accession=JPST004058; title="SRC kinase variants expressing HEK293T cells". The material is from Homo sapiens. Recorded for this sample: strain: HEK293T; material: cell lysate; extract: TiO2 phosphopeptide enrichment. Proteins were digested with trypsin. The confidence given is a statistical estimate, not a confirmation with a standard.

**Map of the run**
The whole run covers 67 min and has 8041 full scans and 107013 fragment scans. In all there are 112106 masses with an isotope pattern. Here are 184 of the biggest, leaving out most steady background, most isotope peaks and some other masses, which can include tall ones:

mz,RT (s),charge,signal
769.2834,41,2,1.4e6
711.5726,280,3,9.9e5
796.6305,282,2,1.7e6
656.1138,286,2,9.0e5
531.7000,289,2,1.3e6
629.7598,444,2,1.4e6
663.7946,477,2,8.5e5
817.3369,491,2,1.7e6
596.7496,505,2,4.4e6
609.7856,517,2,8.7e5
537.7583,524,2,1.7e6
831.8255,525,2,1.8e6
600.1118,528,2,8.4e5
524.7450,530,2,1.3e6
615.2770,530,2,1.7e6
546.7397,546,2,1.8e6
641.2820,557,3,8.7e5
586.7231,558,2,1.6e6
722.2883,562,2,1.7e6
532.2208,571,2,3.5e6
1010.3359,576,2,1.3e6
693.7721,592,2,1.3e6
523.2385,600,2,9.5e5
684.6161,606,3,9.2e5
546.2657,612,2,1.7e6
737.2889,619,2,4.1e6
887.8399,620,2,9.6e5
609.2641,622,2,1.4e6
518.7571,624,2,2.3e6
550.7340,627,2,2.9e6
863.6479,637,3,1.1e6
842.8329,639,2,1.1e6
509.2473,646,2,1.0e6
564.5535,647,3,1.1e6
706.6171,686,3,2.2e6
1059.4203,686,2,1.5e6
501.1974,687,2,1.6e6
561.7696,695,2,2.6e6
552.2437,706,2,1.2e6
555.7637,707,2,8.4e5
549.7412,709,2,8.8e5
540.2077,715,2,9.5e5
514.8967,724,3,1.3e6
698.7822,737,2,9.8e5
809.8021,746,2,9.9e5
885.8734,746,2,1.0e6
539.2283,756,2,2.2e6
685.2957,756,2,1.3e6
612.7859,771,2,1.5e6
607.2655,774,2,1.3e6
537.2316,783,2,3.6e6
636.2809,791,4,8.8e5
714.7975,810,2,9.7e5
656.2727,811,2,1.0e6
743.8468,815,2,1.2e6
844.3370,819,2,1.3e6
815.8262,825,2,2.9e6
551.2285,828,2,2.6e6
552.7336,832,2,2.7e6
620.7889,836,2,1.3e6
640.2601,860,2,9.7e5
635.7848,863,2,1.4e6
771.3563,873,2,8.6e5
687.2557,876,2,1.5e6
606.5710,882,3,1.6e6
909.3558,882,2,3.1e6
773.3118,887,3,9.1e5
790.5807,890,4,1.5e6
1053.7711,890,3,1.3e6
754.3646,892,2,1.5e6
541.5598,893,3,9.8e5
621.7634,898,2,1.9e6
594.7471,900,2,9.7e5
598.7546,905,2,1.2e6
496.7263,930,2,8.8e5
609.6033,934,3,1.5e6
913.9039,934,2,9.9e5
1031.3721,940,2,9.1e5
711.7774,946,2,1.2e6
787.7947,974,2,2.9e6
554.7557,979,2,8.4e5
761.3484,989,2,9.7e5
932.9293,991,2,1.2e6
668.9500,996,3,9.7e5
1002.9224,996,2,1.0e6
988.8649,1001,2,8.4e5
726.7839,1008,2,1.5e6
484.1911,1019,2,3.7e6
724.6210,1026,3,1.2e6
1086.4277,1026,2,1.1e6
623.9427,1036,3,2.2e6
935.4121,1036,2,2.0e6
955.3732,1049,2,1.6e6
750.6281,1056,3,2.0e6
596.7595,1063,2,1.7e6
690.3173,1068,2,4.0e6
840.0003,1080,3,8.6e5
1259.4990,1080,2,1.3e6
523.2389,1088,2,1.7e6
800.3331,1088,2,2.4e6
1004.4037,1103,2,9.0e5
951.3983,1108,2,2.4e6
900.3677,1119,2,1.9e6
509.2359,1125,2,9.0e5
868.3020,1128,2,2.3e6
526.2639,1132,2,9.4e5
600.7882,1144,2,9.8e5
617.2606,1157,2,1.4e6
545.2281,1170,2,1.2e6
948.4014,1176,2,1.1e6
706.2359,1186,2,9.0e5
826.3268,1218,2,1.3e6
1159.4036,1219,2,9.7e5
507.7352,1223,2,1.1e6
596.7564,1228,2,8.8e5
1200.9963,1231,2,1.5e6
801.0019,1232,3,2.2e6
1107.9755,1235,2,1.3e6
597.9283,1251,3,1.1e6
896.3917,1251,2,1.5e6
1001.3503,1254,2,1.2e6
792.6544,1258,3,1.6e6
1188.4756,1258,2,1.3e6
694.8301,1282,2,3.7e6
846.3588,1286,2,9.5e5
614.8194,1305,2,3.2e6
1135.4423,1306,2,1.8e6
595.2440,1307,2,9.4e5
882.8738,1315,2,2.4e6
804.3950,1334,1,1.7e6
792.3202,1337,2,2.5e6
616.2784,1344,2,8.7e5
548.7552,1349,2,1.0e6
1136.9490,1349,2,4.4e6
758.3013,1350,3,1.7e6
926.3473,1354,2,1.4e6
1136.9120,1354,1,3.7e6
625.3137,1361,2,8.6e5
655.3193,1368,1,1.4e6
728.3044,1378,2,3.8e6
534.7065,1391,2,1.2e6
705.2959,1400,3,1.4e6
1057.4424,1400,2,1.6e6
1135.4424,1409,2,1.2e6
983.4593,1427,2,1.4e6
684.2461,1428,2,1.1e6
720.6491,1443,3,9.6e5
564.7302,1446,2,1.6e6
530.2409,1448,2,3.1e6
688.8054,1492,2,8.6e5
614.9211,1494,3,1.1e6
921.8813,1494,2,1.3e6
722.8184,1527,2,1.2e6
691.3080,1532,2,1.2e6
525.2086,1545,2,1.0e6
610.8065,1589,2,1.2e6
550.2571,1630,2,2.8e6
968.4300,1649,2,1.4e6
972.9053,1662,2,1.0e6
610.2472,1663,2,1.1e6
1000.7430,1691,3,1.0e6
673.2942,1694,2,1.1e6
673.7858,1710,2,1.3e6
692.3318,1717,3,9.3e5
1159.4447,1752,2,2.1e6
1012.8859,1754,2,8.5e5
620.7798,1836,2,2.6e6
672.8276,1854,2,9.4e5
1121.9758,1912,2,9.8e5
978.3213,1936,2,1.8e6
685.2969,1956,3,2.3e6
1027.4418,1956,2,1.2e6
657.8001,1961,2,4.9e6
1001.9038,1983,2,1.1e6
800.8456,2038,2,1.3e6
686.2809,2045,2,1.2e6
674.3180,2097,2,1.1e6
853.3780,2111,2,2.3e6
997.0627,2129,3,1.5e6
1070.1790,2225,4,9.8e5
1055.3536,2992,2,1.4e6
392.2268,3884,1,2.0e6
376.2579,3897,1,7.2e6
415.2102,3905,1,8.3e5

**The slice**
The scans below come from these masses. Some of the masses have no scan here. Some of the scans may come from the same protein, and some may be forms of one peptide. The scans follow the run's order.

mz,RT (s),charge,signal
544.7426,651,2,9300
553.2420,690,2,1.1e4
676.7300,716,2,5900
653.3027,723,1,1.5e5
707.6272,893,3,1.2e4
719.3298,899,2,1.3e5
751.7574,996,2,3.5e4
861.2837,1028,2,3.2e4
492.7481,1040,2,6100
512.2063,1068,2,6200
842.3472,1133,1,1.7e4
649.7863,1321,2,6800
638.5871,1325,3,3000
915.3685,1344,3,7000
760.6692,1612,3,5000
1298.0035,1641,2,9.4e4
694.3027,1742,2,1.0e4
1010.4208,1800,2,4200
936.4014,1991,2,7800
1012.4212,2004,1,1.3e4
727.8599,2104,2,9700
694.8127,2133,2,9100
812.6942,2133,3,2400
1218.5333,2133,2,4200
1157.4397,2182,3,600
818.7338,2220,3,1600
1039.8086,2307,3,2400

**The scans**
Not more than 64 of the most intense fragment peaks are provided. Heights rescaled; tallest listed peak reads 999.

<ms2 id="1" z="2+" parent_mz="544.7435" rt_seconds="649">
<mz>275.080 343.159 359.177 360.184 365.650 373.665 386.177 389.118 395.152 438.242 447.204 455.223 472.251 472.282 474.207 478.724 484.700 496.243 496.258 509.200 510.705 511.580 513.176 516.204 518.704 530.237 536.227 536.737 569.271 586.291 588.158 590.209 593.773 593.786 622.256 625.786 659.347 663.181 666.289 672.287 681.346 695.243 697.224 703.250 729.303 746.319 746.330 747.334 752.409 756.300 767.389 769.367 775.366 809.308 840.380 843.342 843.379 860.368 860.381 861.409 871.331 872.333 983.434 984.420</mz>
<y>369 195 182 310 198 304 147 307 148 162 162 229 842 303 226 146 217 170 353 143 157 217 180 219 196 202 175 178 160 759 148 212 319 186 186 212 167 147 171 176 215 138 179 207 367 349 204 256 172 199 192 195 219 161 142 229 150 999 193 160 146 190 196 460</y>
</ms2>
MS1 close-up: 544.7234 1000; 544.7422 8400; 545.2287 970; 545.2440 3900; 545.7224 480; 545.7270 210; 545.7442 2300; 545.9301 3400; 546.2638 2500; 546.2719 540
Candidate sequences:
#1 DLNC(+57.02)NPNNK [secure]
Peak assignments: {"472.251": "y4", "586.291": "y5", "746.330": "y6", "373.665": "y6^2", "860.368": "y7", "343.159": "b3", "455.223": "y4-NH3", "569.271": "y5-NH3", "729.303": "y6-NH3", "843.342": "y7-NH3", "478.724": "y8-NH3^2", "536.227": "p-NH3^2"}

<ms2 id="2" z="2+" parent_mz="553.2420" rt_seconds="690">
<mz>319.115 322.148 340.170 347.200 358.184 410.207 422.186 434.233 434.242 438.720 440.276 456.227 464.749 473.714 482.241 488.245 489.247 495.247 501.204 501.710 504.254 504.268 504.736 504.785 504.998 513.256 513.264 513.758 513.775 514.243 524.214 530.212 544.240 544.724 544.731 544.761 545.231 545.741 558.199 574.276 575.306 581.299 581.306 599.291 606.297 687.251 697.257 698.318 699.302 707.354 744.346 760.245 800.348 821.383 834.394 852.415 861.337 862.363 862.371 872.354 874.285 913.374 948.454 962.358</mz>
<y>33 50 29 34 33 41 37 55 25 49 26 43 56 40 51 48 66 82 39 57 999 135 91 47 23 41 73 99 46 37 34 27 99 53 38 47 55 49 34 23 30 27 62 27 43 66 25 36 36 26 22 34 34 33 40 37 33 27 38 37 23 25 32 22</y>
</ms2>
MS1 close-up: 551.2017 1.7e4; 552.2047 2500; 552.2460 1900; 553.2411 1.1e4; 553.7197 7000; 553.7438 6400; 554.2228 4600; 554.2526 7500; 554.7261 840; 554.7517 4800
Candidate sequences:
#1 RNSS(+79.97)FSTAR [probable]
#2 RNS(+79.97)SFSTAR [outside chance]
Peak assignments, assuming the first: {"347.200": "y3", "434.233": "y4", "581.306": "y5", "358.184": "b3", "340.170": "b3-H2O", "574.276": "b5-H3PO4", "913.374": "b8-H2O", "504.254": "p-H3PO4^2", "544.240": "p-H2O^2", "544.731": "p-NH3^2"}

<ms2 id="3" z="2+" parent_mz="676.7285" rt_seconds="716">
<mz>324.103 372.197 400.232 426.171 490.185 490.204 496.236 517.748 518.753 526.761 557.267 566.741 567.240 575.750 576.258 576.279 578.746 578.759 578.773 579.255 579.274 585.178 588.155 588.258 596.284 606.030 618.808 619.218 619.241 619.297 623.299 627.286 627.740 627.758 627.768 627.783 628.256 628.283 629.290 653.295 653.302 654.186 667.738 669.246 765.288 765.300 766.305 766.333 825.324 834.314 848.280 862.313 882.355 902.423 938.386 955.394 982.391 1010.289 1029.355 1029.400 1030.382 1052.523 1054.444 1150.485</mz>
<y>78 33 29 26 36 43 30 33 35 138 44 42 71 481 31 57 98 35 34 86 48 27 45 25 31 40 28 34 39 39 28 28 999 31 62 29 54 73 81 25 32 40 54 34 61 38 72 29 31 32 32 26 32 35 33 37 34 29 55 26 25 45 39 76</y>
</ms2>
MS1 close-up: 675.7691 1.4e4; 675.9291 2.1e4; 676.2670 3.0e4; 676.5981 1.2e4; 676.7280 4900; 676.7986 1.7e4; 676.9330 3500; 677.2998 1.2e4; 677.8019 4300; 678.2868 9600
Candidate sequences: no reliable match

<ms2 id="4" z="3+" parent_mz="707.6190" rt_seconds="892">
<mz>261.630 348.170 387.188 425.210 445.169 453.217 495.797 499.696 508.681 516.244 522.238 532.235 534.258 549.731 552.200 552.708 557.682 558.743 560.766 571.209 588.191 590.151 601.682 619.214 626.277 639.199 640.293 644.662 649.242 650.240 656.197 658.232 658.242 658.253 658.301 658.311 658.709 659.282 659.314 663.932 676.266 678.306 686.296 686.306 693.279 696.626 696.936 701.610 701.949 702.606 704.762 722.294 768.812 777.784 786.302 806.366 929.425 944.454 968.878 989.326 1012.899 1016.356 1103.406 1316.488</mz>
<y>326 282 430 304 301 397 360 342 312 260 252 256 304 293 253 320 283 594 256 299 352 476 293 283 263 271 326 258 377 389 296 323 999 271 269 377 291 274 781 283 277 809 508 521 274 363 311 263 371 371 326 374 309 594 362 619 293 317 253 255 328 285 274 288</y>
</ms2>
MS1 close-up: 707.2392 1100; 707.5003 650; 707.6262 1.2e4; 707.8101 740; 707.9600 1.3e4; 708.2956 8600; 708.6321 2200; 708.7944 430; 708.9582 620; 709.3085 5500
Candidate sequences:
#1 PSTTYQQPDSSY(+79.97)GAC(+57.02)GGHK [probable]
Peak assignments: {"686.306": "y7", "1016.356": "y9", "508.681": "y9^2", "1103.406": "y10", "552.200": "y10^2", "658.242": "y12^2", "786.302": "y14^2", "968.878": "y17^2", "387.188": "b4", "678.306": "b6", "806.366": "b7", "649.242": "y12-H2O^2", "777.784": "y14-NH3^2", "532.235": "b5-H2O", "701.610": "p-H2O^3", "701.949": "p-NH3^3"}

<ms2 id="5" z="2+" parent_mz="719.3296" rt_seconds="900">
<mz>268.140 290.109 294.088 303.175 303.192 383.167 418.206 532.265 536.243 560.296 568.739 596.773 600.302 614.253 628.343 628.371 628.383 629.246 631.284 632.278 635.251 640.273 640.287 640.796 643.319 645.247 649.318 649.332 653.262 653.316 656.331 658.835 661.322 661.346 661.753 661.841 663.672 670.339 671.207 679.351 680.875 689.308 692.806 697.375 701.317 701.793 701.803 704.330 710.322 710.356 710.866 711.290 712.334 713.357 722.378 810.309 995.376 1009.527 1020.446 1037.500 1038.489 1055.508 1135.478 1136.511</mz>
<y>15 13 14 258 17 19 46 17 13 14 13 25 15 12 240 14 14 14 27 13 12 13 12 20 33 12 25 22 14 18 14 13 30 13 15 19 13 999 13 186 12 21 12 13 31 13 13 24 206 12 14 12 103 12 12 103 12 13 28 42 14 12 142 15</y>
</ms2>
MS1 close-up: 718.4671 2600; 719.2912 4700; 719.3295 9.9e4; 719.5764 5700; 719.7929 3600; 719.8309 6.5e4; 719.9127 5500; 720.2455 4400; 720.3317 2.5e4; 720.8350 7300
Candidate sequences:
#1 ASSSGPRS(+79.97)PLDQR [secure]
Peak assignments: {"303.175": "y2", "418.206": "y3", "628.343": "y5", "596.773": "y10^2", "640.287": "y11^2", "643.319": "b7", "810.309": "b8", "1020.446": "b10", "1135.478": "b11", "632.278": "b12^2", "697.375": "y6-H3PO4", "631.284": "y11-H2O^2", "712.334": "b8-H3PO4", "1037.500": "b11-H3PO4", "670.339": "p-H3PO4^2", "710.322": "p-H2O^2"}

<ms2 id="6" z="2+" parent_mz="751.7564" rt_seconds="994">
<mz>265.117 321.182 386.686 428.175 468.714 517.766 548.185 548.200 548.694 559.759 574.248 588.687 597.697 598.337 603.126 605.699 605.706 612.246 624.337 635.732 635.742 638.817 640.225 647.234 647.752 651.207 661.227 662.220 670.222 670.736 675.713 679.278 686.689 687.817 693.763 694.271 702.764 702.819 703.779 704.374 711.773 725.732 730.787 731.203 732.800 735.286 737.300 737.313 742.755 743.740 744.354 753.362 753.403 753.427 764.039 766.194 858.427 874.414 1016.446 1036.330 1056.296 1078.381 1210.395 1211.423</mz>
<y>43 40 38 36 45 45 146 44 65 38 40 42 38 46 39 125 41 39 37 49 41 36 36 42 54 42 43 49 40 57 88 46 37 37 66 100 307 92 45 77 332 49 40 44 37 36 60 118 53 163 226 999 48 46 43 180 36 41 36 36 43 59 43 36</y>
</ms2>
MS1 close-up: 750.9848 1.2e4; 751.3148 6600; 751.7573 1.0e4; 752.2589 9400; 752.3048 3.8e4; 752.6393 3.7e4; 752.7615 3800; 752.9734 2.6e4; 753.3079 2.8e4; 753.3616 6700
Candidate sequences:
#1 YEDY(+79.97)DYRY(+79.97)R [favoured]
#2 YEDY(+79.97)DY(+79.97)RYR [outside chance]
Peak assignments, assuming the first: {"574.248": "y3", "737.313": "y4", "548.185": "y6^2", "1210.395": "y7", "605.699": "y7^2", "670.222": "y8^2", "766.194": "b5", "265.117": "a2", "702.764": "p-H3PO4^2", "742.755": "p-H2O^2"}

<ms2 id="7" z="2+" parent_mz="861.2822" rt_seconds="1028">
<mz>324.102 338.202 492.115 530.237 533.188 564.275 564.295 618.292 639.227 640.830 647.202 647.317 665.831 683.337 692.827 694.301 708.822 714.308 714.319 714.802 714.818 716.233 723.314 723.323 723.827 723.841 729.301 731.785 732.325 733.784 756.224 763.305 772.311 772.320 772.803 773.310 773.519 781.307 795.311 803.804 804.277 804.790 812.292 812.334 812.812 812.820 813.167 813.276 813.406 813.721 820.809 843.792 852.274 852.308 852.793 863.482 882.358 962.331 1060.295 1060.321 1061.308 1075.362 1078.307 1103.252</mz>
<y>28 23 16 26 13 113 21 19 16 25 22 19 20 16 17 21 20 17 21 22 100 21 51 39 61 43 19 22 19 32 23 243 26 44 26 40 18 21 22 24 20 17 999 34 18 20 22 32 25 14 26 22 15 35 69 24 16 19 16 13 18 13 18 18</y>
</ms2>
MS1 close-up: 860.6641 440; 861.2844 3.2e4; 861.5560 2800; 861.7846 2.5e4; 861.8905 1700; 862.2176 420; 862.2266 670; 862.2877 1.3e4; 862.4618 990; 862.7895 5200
Candidate sequences:
#1 S(+79.97)RS(+79.97)RS(+79.97)YT(+79.97)PEYR [outside chance]
#2 S(+79.97)RS(+79.97)RSY(+79.97)T(+79.97)PEYR [outside chance]
#3 S(+79.97)RS(+79.97)RS(+79.97)Y(+79.97)TPEYR [outside chance]
Peak assignments, assuming the first: {"564.275": "y4", "1075.362": "y7", "324.102": "b2", "647.202": "b4", "647.317": "y5-H3PO4", "716.233": "b5-H3PO4", "1060.295": "b7-H3PO4", "812.292": "p-H3PO4^2", "852.274": "p-H2O^2"}

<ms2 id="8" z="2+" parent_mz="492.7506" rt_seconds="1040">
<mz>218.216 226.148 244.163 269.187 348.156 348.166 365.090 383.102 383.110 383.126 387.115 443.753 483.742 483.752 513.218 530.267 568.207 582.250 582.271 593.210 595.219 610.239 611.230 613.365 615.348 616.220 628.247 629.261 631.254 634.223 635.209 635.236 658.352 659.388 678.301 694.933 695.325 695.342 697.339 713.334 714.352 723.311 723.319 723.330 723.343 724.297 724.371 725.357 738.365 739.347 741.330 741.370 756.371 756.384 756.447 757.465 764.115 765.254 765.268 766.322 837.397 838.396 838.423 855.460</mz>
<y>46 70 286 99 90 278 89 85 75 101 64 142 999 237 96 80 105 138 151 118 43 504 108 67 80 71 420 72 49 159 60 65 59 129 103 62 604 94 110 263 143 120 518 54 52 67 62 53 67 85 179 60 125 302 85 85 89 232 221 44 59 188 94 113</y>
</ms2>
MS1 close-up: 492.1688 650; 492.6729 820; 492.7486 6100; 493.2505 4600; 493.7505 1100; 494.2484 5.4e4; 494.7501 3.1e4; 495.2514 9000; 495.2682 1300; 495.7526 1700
Candidate sequences:
#1 EVY(+79.97)RIPK [probable]
Peak assignments: {"244.163": "y2", "756.384": "y5", "855.460": "y6", "628.247": "b4", "741.330": "b5", "838.396": "b6", "739.347": "y5-NH3", "838.423": "y6-NH3", "610.239": "b4-H2O", "611.230": "b4-NH3", "723.319": "b5-H2O", "724.297": "b5-NH3", "713.334": "a5", "443.753": "p-H3PO4^2", "483.742": "p-H2O^2"}

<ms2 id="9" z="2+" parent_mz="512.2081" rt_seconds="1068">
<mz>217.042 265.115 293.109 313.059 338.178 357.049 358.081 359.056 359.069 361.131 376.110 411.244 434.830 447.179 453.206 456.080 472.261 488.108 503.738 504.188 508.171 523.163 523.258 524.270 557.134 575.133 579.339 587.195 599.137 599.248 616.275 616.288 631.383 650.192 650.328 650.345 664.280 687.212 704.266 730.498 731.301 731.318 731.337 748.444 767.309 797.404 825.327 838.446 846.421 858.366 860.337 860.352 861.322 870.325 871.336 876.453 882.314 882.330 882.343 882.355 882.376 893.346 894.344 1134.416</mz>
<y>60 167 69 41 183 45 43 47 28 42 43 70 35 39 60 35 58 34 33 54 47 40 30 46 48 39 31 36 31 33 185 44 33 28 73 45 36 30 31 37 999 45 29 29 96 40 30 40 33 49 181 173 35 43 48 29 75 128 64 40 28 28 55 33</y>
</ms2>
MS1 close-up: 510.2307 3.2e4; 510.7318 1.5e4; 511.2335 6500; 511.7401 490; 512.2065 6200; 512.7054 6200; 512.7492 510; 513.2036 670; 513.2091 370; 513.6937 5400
Candidate sequences:
#1 YEDYDYR [secure]
Peak assignments: {"338.178": "y2", "453.206": "y3", "616.275": "y4", "731.301": "y5", "860.337": "y6", "293.109": "b2", "599.248": "y4-NH3", "265.115": "a2", "523.163": "internal-EDYD"}

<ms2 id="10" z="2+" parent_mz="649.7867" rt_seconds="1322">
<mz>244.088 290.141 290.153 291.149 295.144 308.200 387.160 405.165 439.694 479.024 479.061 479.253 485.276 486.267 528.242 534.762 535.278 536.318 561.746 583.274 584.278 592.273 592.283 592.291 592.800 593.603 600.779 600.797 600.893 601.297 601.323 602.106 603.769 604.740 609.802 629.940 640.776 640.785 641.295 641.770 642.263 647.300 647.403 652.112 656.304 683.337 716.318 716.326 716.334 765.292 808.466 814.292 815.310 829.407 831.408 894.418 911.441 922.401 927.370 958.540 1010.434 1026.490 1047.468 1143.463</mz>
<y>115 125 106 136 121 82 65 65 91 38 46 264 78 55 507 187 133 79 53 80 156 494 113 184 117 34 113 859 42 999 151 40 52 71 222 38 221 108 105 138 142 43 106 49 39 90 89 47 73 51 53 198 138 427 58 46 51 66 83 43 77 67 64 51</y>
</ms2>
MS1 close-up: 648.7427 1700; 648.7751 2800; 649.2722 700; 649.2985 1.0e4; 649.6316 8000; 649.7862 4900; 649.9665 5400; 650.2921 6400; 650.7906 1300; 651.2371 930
Candidate sequences:
#1 DQKLS(+79.97)ELDDR [secure]
Peak assignments: {"290.141": "y2", "405.165": "y3", "647.300": "y5", "814.292": "y6", "927.370": "y7", "528.242": "y8^2", "592.273": "y9^2", "244.088": "b2", "485.276": "b4", "387.160": "y3-H2O", "716.318": "y6-H3PO4", "829.407": "y7-H3PO4", "479.253": "y8-H3PO4^2", "583.274": "y9-H2O^2", "683.337": "b6-H3PO4", "911.441": "b8-H3PO4", "1026.490": "b9-H3PO4", "600.797": "p-H3PO4^2", "640.776": "p-H2O^2", "601.297": "p-H3PO4^2 isotope"}

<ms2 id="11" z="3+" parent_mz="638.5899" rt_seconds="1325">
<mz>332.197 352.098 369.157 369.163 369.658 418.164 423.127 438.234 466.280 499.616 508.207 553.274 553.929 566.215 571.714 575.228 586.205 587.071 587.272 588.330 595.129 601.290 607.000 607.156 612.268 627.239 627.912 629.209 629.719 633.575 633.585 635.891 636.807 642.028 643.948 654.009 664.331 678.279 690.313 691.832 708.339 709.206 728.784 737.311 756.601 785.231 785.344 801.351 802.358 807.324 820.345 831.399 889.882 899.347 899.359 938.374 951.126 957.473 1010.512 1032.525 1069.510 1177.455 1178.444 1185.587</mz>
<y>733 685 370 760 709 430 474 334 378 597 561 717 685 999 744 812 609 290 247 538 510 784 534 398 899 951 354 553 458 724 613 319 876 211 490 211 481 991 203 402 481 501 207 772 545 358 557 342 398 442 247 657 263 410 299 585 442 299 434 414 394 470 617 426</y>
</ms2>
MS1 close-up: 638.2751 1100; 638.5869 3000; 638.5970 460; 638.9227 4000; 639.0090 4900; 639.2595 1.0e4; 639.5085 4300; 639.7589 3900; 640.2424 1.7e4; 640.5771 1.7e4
Candidate sequences:
#1 GYDRYEDYDYRY(+79.97)R [outside chance]
#2 GYDRYEDYDY(+79.97)RYR [outside chance]
Peak assignments, assuming the first: {"737.311": "y4", "369.163": "y4^2", "508.207": "y6^2", "899.359": "b7", "1177.455": "b9", "418.164": "y5-NH3^2"}

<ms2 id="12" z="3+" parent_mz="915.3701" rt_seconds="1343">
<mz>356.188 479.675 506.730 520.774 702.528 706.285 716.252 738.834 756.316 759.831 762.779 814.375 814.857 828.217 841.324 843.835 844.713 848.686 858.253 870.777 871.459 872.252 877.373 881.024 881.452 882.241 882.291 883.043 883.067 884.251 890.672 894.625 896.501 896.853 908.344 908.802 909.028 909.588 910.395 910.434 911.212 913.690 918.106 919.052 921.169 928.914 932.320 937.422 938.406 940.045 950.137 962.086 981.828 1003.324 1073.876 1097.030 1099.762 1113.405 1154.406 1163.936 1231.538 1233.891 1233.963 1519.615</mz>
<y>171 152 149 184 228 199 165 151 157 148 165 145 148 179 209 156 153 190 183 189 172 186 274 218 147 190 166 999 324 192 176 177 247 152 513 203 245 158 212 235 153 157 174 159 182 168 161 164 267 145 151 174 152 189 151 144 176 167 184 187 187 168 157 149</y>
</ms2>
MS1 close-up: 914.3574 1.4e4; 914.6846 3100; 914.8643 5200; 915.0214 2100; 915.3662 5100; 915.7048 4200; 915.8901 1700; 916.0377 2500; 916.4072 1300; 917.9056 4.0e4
Candidate sequences:
#1 AQGVRS(+79.97)PLLRQSS(+79.97)S(+79.97)EQC(+57.02)SDGEGR [outside chance]
#2 AQGVRS(+79.97)PLLRQS(+79.97)SS(+79.97)EQC(+57.02)SDGEGR [outside chance]
#3 AQGVRS(+79.97)PLLRQSSS(+79.97)EQC(+57.02)S(+79.97)DGEGR [outside chance]
#4 AQGVRS(+79.97)PLLRQS(+79.97)SSEQC(+57.02)S(+79.97)DGEGR [outside chance]
Peak assignments, assuming the first: {"908.344": "y8", "356.188": "b4", "1163.936": "b19^2"}

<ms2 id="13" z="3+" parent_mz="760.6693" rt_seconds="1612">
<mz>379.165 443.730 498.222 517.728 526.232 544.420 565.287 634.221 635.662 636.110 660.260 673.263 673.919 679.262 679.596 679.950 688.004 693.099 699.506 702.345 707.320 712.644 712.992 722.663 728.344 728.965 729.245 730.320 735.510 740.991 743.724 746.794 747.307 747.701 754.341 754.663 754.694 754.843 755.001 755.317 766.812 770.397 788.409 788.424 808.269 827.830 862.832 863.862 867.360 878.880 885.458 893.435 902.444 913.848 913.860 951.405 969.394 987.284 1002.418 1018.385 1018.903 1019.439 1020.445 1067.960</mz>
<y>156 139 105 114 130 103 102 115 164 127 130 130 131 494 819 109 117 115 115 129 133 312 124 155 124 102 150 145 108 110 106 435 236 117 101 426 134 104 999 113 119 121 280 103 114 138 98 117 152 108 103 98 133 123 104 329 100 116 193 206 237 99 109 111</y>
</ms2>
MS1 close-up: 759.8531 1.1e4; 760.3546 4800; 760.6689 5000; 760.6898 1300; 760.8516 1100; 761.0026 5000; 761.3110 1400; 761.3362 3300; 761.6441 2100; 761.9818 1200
Candidate sequences:
#1 GSPHPGVGVPTY(+79.97)Y(+79.97)NHPEALK [uncertain]
Peak assignments: {"526.232": "y8^2", "746.794": "y11^2", "951.405": "y16^2", "712.644": "y18^3", "379.165": "b4", "788.409": "b9", "885.458": "b10", "517.728": "y8-NH3^2", "770.397": "b9-H2O", "754.663": "p-H2O^3", "755.001": "p-NH3^3"}

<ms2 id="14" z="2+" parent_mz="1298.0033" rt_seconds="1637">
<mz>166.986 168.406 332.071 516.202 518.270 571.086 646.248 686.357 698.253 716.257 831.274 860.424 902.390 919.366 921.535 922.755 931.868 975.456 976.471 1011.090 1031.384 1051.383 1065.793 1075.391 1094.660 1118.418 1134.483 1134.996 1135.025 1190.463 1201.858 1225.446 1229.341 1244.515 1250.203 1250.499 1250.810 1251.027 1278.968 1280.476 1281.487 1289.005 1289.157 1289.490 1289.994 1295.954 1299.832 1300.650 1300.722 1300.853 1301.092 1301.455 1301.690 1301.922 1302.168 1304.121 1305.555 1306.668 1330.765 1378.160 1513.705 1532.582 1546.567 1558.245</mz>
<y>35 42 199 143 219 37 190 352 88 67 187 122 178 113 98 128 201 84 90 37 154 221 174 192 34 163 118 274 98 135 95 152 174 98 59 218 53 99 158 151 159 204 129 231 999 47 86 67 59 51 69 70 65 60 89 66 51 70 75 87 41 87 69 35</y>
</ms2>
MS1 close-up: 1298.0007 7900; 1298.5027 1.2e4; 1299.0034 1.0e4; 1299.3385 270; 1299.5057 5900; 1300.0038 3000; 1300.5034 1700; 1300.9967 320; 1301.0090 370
Candidate sequences:
#1 QC(+57.02)LEDSDAGAS(+79.97)NEYDSSPAAWNK [favoured]
#2 QC(+57.02)LEDSDAGASNEY(+79.97)DSSPAAWNK [outside chance]
Peak assignments, assuming the first: {"518.270": "y4", "686.357": "y6", "860.424": "y8", "975.456": "y9", "931.868": "y17^2", "646.248": "b5", "1225.446": "y22-NH3^2", "716.257": "b6-NH3", "831.274": "b7-NH3", "1289.005": "p-H2O^2", "1289.490": "p-NH3^2"}

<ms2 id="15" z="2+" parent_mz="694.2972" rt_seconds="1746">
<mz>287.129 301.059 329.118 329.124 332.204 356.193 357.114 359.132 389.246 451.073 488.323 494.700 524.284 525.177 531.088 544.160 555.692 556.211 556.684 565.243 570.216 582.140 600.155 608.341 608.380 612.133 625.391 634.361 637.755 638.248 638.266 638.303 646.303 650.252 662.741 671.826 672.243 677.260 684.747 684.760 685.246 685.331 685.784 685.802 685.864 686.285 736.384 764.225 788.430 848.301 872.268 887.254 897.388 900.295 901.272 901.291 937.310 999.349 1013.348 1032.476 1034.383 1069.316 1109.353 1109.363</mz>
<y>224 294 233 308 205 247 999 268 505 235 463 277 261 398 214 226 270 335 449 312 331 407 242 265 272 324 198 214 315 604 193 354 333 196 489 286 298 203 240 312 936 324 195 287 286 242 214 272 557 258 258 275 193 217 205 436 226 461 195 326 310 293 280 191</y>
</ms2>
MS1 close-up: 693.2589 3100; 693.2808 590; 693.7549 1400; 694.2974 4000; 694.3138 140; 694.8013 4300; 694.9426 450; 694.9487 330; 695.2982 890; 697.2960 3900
Candidate sequences:
#1 IY(+79.97)Y(+79.97)YHVITR [secure]
Peak assignments: {"389.246": "y3", "488.323": "y4", "788.430": "y6", "637.755": "y8^2", "357.114": "b2", "600.155": "b3", "999.349": "b6", "608.341": "y5-NH3", "582.140": "b3-H2O", "329.124": "a2", "685.784": "p-NH3^2", "544.160": "internal-Y(+79.97)YH", "686.285": "p-NH3^2 isotope"}

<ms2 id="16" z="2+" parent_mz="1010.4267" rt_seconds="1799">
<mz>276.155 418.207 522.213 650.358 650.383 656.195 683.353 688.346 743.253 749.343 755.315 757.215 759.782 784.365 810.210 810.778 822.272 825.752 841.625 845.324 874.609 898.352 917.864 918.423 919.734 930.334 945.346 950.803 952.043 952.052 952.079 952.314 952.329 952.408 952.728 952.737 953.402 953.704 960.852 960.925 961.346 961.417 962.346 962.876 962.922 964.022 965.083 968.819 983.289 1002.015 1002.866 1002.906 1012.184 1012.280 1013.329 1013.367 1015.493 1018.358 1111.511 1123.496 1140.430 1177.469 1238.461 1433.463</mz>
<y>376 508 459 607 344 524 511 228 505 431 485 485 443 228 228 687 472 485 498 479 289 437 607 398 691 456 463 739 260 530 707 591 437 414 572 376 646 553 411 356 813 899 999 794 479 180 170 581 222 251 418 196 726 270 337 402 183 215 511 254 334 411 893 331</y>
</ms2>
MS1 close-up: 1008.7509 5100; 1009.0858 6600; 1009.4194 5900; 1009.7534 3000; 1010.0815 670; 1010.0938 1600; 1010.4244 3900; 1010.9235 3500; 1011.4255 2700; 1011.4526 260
Candidate sequences:
#1 (-17.03)-QAS(+79.97)IYRDENDDFQVEK [favoured]
#2 (-17.03)-QASIY(+79.97)RDENDDFQVEK [outside chance]
Peak assignments, assuming the first: {"276.155": "y2", "650.358": "y5", "1123.496": "y9", "1140.430": "b9", "961.417": "p-H3PO4^2"}

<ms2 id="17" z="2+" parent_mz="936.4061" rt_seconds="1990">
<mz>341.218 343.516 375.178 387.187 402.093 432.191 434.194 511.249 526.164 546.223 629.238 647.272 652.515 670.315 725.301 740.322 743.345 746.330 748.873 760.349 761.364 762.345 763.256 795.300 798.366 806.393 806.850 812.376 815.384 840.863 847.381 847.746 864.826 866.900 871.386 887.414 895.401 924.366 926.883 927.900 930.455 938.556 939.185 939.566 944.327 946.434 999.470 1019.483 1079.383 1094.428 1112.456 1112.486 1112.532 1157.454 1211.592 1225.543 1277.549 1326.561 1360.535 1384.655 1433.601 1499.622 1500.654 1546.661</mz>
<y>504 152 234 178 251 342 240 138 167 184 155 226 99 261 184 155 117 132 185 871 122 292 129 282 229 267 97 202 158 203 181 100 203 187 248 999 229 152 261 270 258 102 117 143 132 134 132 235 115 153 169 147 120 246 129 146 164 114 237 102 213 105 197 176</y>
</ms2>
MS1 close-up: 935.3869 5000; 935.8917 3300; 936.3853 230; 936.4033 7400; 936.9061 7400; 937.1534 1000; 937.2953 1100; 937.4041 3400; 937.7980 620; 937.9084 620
Candidate sequences:
#1 MEIGDTLSTAEESS(+79.97)PPK [probable]
#2 MEIGDTLSTAEES(+79.97)SPPK [outside chance]
Peak assignments, assuming the first: {"341.218": "y3", "924.366": "y8", "1112.456": "y10", "1225.543": "y11", "1326.561": "y12", "546.223": "b5", "647.272": "b6", "760.349": "b7", "847.381": "b8", "1019.483": "b10", "1277.549": "b12", "1094.428": "y10-H2O", "1433.601": "b14-H3PO4", "887.414": "p-H3PO4^2", "927.900": "p-NH3^2", "387.187": "internal-IGDT"}

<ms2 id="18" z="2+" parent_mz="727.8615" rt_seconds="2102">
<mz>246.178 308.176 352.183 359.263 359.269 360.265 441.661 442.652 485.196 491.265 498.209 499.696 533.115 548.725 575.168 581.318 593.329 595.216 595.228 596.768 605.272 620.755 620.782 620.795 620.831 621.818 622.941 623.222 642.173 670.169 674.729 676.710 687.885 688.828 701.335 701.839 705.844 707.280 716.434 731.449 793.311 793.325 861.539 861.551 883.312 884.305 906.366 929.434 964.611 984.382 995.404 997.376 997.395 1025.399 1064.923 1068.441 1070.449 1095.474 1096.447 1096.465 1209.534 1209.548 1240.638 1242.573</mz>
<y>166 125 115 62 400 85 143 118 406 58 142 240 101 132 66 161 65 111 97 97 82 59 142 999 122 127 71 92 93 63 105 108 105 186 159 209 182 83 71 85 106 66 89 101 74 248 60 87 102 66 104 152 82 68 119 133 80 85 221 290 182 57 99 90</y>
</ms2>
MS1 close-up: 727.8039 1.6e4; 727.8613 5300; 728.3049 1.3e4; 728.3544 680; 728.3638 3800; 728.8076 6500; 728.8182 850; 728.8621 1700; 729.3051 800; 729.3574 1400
Candidate sequences:
#1 TLHY(+79.97)EC(+57.02)IVLVK [secure]
Peak assignments: {"246.178": "y2", "359.263": "y3", "731.449": "y6", "620.795": "y9^2", "595.228": "b4", "884.305": "b6", "442.652": "b6^2", "997.376": "b7", "1096.447": "b8", "548.725": "b8^2", "1209.534": "b9", "605.272": "b9^2", "623.222": "internal-LHY(+79.97)E", "670.169": "internal-HY(+79.97)EC(+57.02)"}

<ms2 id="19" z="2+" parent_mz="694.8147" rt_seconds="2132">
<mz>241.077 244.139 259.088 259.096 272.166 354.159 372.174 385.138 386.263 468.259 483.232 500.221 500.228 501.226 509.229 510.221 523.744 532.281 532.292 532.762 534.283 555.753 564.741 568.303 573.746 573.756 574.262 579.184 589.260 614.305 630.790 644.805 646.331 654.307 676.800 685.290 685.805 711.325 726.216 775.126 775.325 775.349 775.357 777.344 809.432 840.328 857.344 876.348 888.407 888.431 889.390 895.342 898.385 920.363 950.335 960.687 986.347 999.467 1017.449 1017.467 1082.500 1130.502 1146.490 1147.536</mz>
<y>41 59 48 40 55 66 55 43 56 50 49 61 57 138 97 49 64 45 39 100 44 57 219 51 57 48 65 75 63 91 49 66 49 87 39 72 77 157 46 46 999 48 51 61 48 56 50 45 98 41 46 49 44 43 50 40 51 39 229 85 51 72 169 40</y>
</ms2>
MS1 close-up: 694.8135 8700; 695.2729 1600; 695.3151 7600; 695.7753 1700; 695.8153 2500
Candidate sequences:
#1 ELEEIY(+79.97)M(+15.99)LPR [secure]
Peak assignments: {"532.292": "y4", "775.325": "y5", "888.407": "y6", "1017.449": "y7", "509.229": "y7^2", "1146.490": "y8", "573.746": "y8^2", "372.174": "b3", "501.226": "b4", "614.305": "b5", "857.344": "b6", "711.325": "y5-CH4SO", "500.221": "y7-H2O^2", "1082.500": "y8-CH4SO", "564.741": "y8-H2O^2", "986.347": "b7-H2O", "685.805": "p-H2O^2", "259.096": "internal-EE"}

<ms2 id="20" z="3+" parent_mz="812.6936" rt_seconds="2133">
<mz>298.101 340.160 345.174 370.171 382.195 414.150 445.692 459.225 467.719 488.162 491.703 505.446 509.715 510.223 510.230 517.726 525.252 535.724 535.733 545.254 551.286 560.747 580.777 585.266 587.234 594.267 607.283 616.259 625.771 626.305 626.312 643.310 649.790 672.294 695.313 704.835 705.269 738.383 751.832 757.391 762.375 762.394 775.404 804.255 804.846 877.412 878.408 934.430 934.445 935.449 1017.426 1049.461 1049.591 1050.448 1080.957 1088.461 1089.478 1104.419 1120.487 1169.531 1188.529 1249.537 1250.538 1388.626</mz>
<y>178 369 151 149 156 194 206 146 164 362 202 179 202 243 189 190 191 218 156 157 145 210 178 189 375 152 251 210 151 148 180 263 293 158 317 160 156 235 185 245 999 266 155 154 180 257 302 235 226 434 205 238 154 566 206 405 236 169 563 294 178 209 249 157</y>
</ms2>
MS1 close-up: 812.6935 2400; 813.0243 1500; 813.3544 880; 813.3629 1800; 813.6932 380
Candidate sequences:
#1 GATGATTTIY(+79.97)AVEADGDPNAGFEK [probable]
Peak assignments: {"551.286": "y5", "762.375": "y7", "877.412": "y8", "934.430": "y9", "467.719": "y9^2", "1049.461": "y10", "1120.487": "y11", "560.747": "y11^2", "1249.537": "y12", "459.225": "b6", "1017.426": "b10", "1088.461": "b11", "616.259": "y12-H2O^2", "340.160": "b5-H2O", "643.310": "b8-H2O", "1169.531": "b12-H2O", "1250.538": "y12 isotope"}

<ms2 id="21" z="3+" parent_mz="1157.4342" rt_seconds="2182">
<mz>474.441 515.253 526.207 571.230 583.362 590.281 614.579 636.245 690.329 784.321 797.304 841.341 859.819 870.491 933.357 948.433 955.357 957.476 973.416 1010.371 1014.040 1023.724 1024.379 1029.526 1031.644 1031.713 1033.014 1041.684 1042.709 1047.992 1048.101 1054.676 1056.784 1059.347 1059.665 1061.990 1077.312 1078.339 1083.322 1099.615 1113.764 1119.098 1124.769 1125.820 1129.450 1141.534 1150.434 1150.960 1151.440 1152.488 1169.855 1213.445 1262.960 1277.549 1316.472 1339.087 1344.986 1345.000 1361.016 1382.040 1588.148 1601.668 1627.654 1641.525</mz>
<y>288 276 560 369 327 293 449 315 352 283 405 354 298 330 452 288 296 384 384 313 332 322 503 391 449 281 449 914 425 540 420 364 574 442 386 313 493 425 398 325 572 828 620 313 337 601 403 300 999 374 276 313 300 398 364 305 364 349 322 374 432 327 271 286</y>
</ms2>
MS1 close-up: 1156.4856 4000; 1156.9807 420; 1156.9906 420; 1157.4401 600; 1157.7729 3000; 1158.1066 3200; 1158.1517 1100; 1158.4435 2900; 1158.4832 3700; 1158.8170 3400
Candidate sequences:
#1 YEDEVFGDSEPELDEES(+79.97)EDEVEEEQEER [uncertain]
Peak assignments: {"1150.434": "y18^2", "636.245": "b5", "955.357": "b8", "1024.379": "b9-H2O", "1124.769": "p-H3PO4^3", "1151.440": "p-H2O^3"}

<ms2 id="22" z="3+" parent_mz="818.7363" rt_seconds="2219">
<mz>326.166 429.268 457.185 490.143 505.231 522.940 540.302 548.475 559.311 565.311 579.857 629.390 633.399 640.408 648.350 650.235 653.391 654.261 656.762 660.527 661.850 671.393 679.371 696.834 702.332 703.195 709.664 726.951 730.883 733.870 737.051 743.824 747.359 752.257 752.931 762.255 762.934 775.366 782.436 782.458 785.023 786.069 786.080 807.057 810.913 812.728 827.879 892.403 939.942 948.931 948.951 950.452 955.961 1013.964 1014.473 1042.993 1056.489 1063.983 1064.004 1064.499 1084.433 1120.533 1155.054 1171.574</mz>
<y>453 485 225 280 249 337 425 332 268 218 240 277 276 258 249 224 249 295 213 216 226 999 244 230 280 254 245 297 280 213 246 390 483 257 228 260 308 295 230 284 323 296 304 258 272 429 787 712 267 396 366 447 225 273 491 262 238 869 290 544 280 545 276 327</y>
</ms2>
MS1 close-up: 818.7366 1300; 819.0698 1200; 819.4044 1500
Candidate sequences:
#1 ITLTEIEPSVETTTQEKT(+79.97)PEK [uncertain]
#2 ITLTEIEPSVETTT(+79.97)QEKTPEK [outside chance]
#3 ITLTEIEPSVETT(+79.97)TQEKTPEK [outside chance]
#4 ITLTEIEPSVET(+79.97)TTQEKTPEK [outside chance]
Peak assignments, assuming the first: {"827.879": "y14^2", "892.403": "y15^2", "948.951": "y16^2", "1063.983": "y18^2", "709.664": "y18^3", "1120.533": "y19^2", "747.359": "y19^3", "429.268": "b4", "671.393": "b6", "939.942": "y16-H2O^2", "540.302": "b5-H2O", "653.391": "b6-H2O", "782.436": "b7-H2O", "786.080": "p-H3PO4^3", "812.728": "p-H2O^3"}

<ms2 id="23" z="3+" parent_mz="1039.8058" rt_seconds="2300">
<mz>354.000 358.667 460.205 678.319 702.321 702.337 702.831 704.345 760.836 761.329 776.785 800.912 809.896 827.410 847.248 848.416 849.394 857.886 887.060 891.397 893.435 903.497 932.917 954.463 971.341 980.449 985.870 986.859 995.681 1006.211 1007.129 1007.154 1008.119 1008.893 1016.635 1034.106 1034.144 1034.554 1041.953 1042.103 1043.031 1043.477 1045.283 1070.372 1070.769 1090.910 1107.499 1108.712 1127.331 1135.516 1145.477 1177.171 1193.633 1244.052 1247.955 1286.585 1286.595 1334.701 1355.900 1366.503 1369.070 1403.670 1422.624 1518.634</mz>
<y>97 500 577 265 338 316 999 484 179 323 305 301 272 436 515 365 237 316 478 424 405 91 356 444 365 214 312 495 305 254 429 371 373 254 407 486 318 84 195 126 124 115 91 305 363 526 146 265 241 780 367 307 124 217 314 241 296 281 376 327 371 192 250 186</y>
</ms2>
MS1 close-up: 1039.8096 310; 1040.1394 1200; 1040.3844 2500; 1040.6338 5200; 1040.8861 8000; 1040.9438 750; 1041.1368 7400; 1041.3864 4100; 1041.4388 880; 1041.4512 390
Candidate sequences:
#1 S(+79.97)SVSDAPVHITASGEPVPISEESEELDQK [outside chance]
#2 SSVSDAPVHIT(+79.97)ASGEPVPISEESEELDQK [outside chance]
#3 SSVS(+79.97)DAPVHITASGEPVPISEESEELDQK [outside chance]
#4 SSVSDAPVHITAS(+79.97)GEPVPISEESEELDQK [outside chance]
Peak assignments, assuming the first: {"848.416": "y7", "1403.670": "y12", "702.337": "y12^2", "893.435": "y16^2", "1518.634": "b15", "857.886": "b17^2", "1135.516": "b22^2", "1007.154": "p-H3PO4^3", "1034.144": "p-NH3^3"}

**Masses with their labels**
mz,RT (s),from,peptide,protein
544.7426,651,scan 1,DLNC(+57.02)NPNNK,TBC1D4
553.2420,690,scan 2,RNSS(+79.97)FSTAR (site uncertain),SH3PXD2A
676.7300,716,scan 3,not assigned,-
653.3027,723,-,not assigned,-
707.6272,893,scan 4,PSTTYQQPDSSY(+79.97)GAC(+57.02)GGHK,SETD2
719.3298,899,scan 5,ASSSGPRS(+79.97)PLDQR,CHD1
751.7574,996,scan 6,YEDY(+79.97)DYRY(+79.97)R (site uncertain),TRA2A
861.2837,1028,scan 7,S(+79.97)RS(+79.97)RS(+79.97)YT(+79.97)PEYR (only a guess),"TRA2A, if the peptide is right"
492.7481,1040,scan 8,EVY(+79.97)RIPK,SETD2
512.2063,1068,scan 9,YEDYDYR,TRA2A
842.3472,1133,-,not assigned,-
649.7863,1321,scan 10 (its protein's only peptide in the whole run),DQKLS(+79.97)ELDDR,VAMP1 (or a close relative) (rests on one peptide)
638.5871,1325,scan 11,GYDRYEDYDYRY(+79.97)R (only a guess),"TRA2A, if the peptide is right"
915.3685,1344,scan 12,AQGVRS(+79.97)PLLRQSS(+79.97)S(+79.97)EQC(+57.02)SDGEGR (only a guess),"a variant or close relative of TBC1D4, if the peptide is right"
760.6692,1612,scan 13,GSPHPGVGVPTY(+79.97)Y(+79.97)NHPEALK (uncertain),"MIDEAS, if the peptide is right"
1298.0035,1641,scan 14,QC(+57.02)LEDSDAGAS(+79.97)NEYDSSPAAWNK (site uncertain),RECQL
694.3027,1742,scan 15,IY(+79.97)Y(+79.97)YHVITR,SETD2
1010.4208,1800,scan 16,(-17.03)-QAS(+79.97)IYRDENDDFQVEK (site uncertain),BRIP1
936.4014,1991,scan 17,MEIGDTLSTAEESS(+79.97)PPK (site uncertain),SETD2
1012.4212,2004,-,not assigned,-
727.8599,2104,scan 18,TLHY(+79.97)EC(+57.02)IVLVK,NUDT5
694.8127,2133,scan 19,ELEEIY(+79.97)M(+15.99)LPR,CHD1 (or a close relative)
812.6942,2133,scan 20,GATGATTTIY(+79.97)AVEADGDPNAGFEK,CHD1
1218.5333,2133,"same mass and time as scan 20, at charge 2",GATGATTTIY(+79.97)AVEADGDPNAGFEK,CHD1
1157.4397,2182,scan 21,YEDEVFGDSEPELDEES(+79.97)EDEVEEEQEER (uncertain),"G3BP2, if the peptide is right"
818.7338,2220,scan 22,ITLTEIEPSVETTTQEKT(+79.97)PEK (site uncertain),RTN1
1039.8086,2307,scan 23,S(+79.97)SVSDAPVHITASGEPVPISEESEELDQK (only a guess),"CHD1, if the peptide is right"

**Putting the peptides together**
- Scans 4, 8, 15 and 17: 4 peptides of Histone-lysine N-methyltransferase SETD2 (SETD2, Q9BYW2). These scans cover residues 118-134, 1267-1285, 2021-2027 and 2405-2413 of its 2564 residues.
- Scans 5, 19 and 20: 3 peptides of Chromodomain-helicase-DNA-binding protein 1 (CHD1, O14646). These scans cover residues 286-309, 1063-1072 and 1670-1682 of its 1710 residues. 1 of the peptides could also come from a close relative. Scan 23 may belong here too.
- Scans 6 and 9: 2 peptides of Transformer-2 protein homolog alpha (TRA2A, Q13595). These scans cover residues 249-257 of its 282 residues. Scans 7 and 11 may belong here too.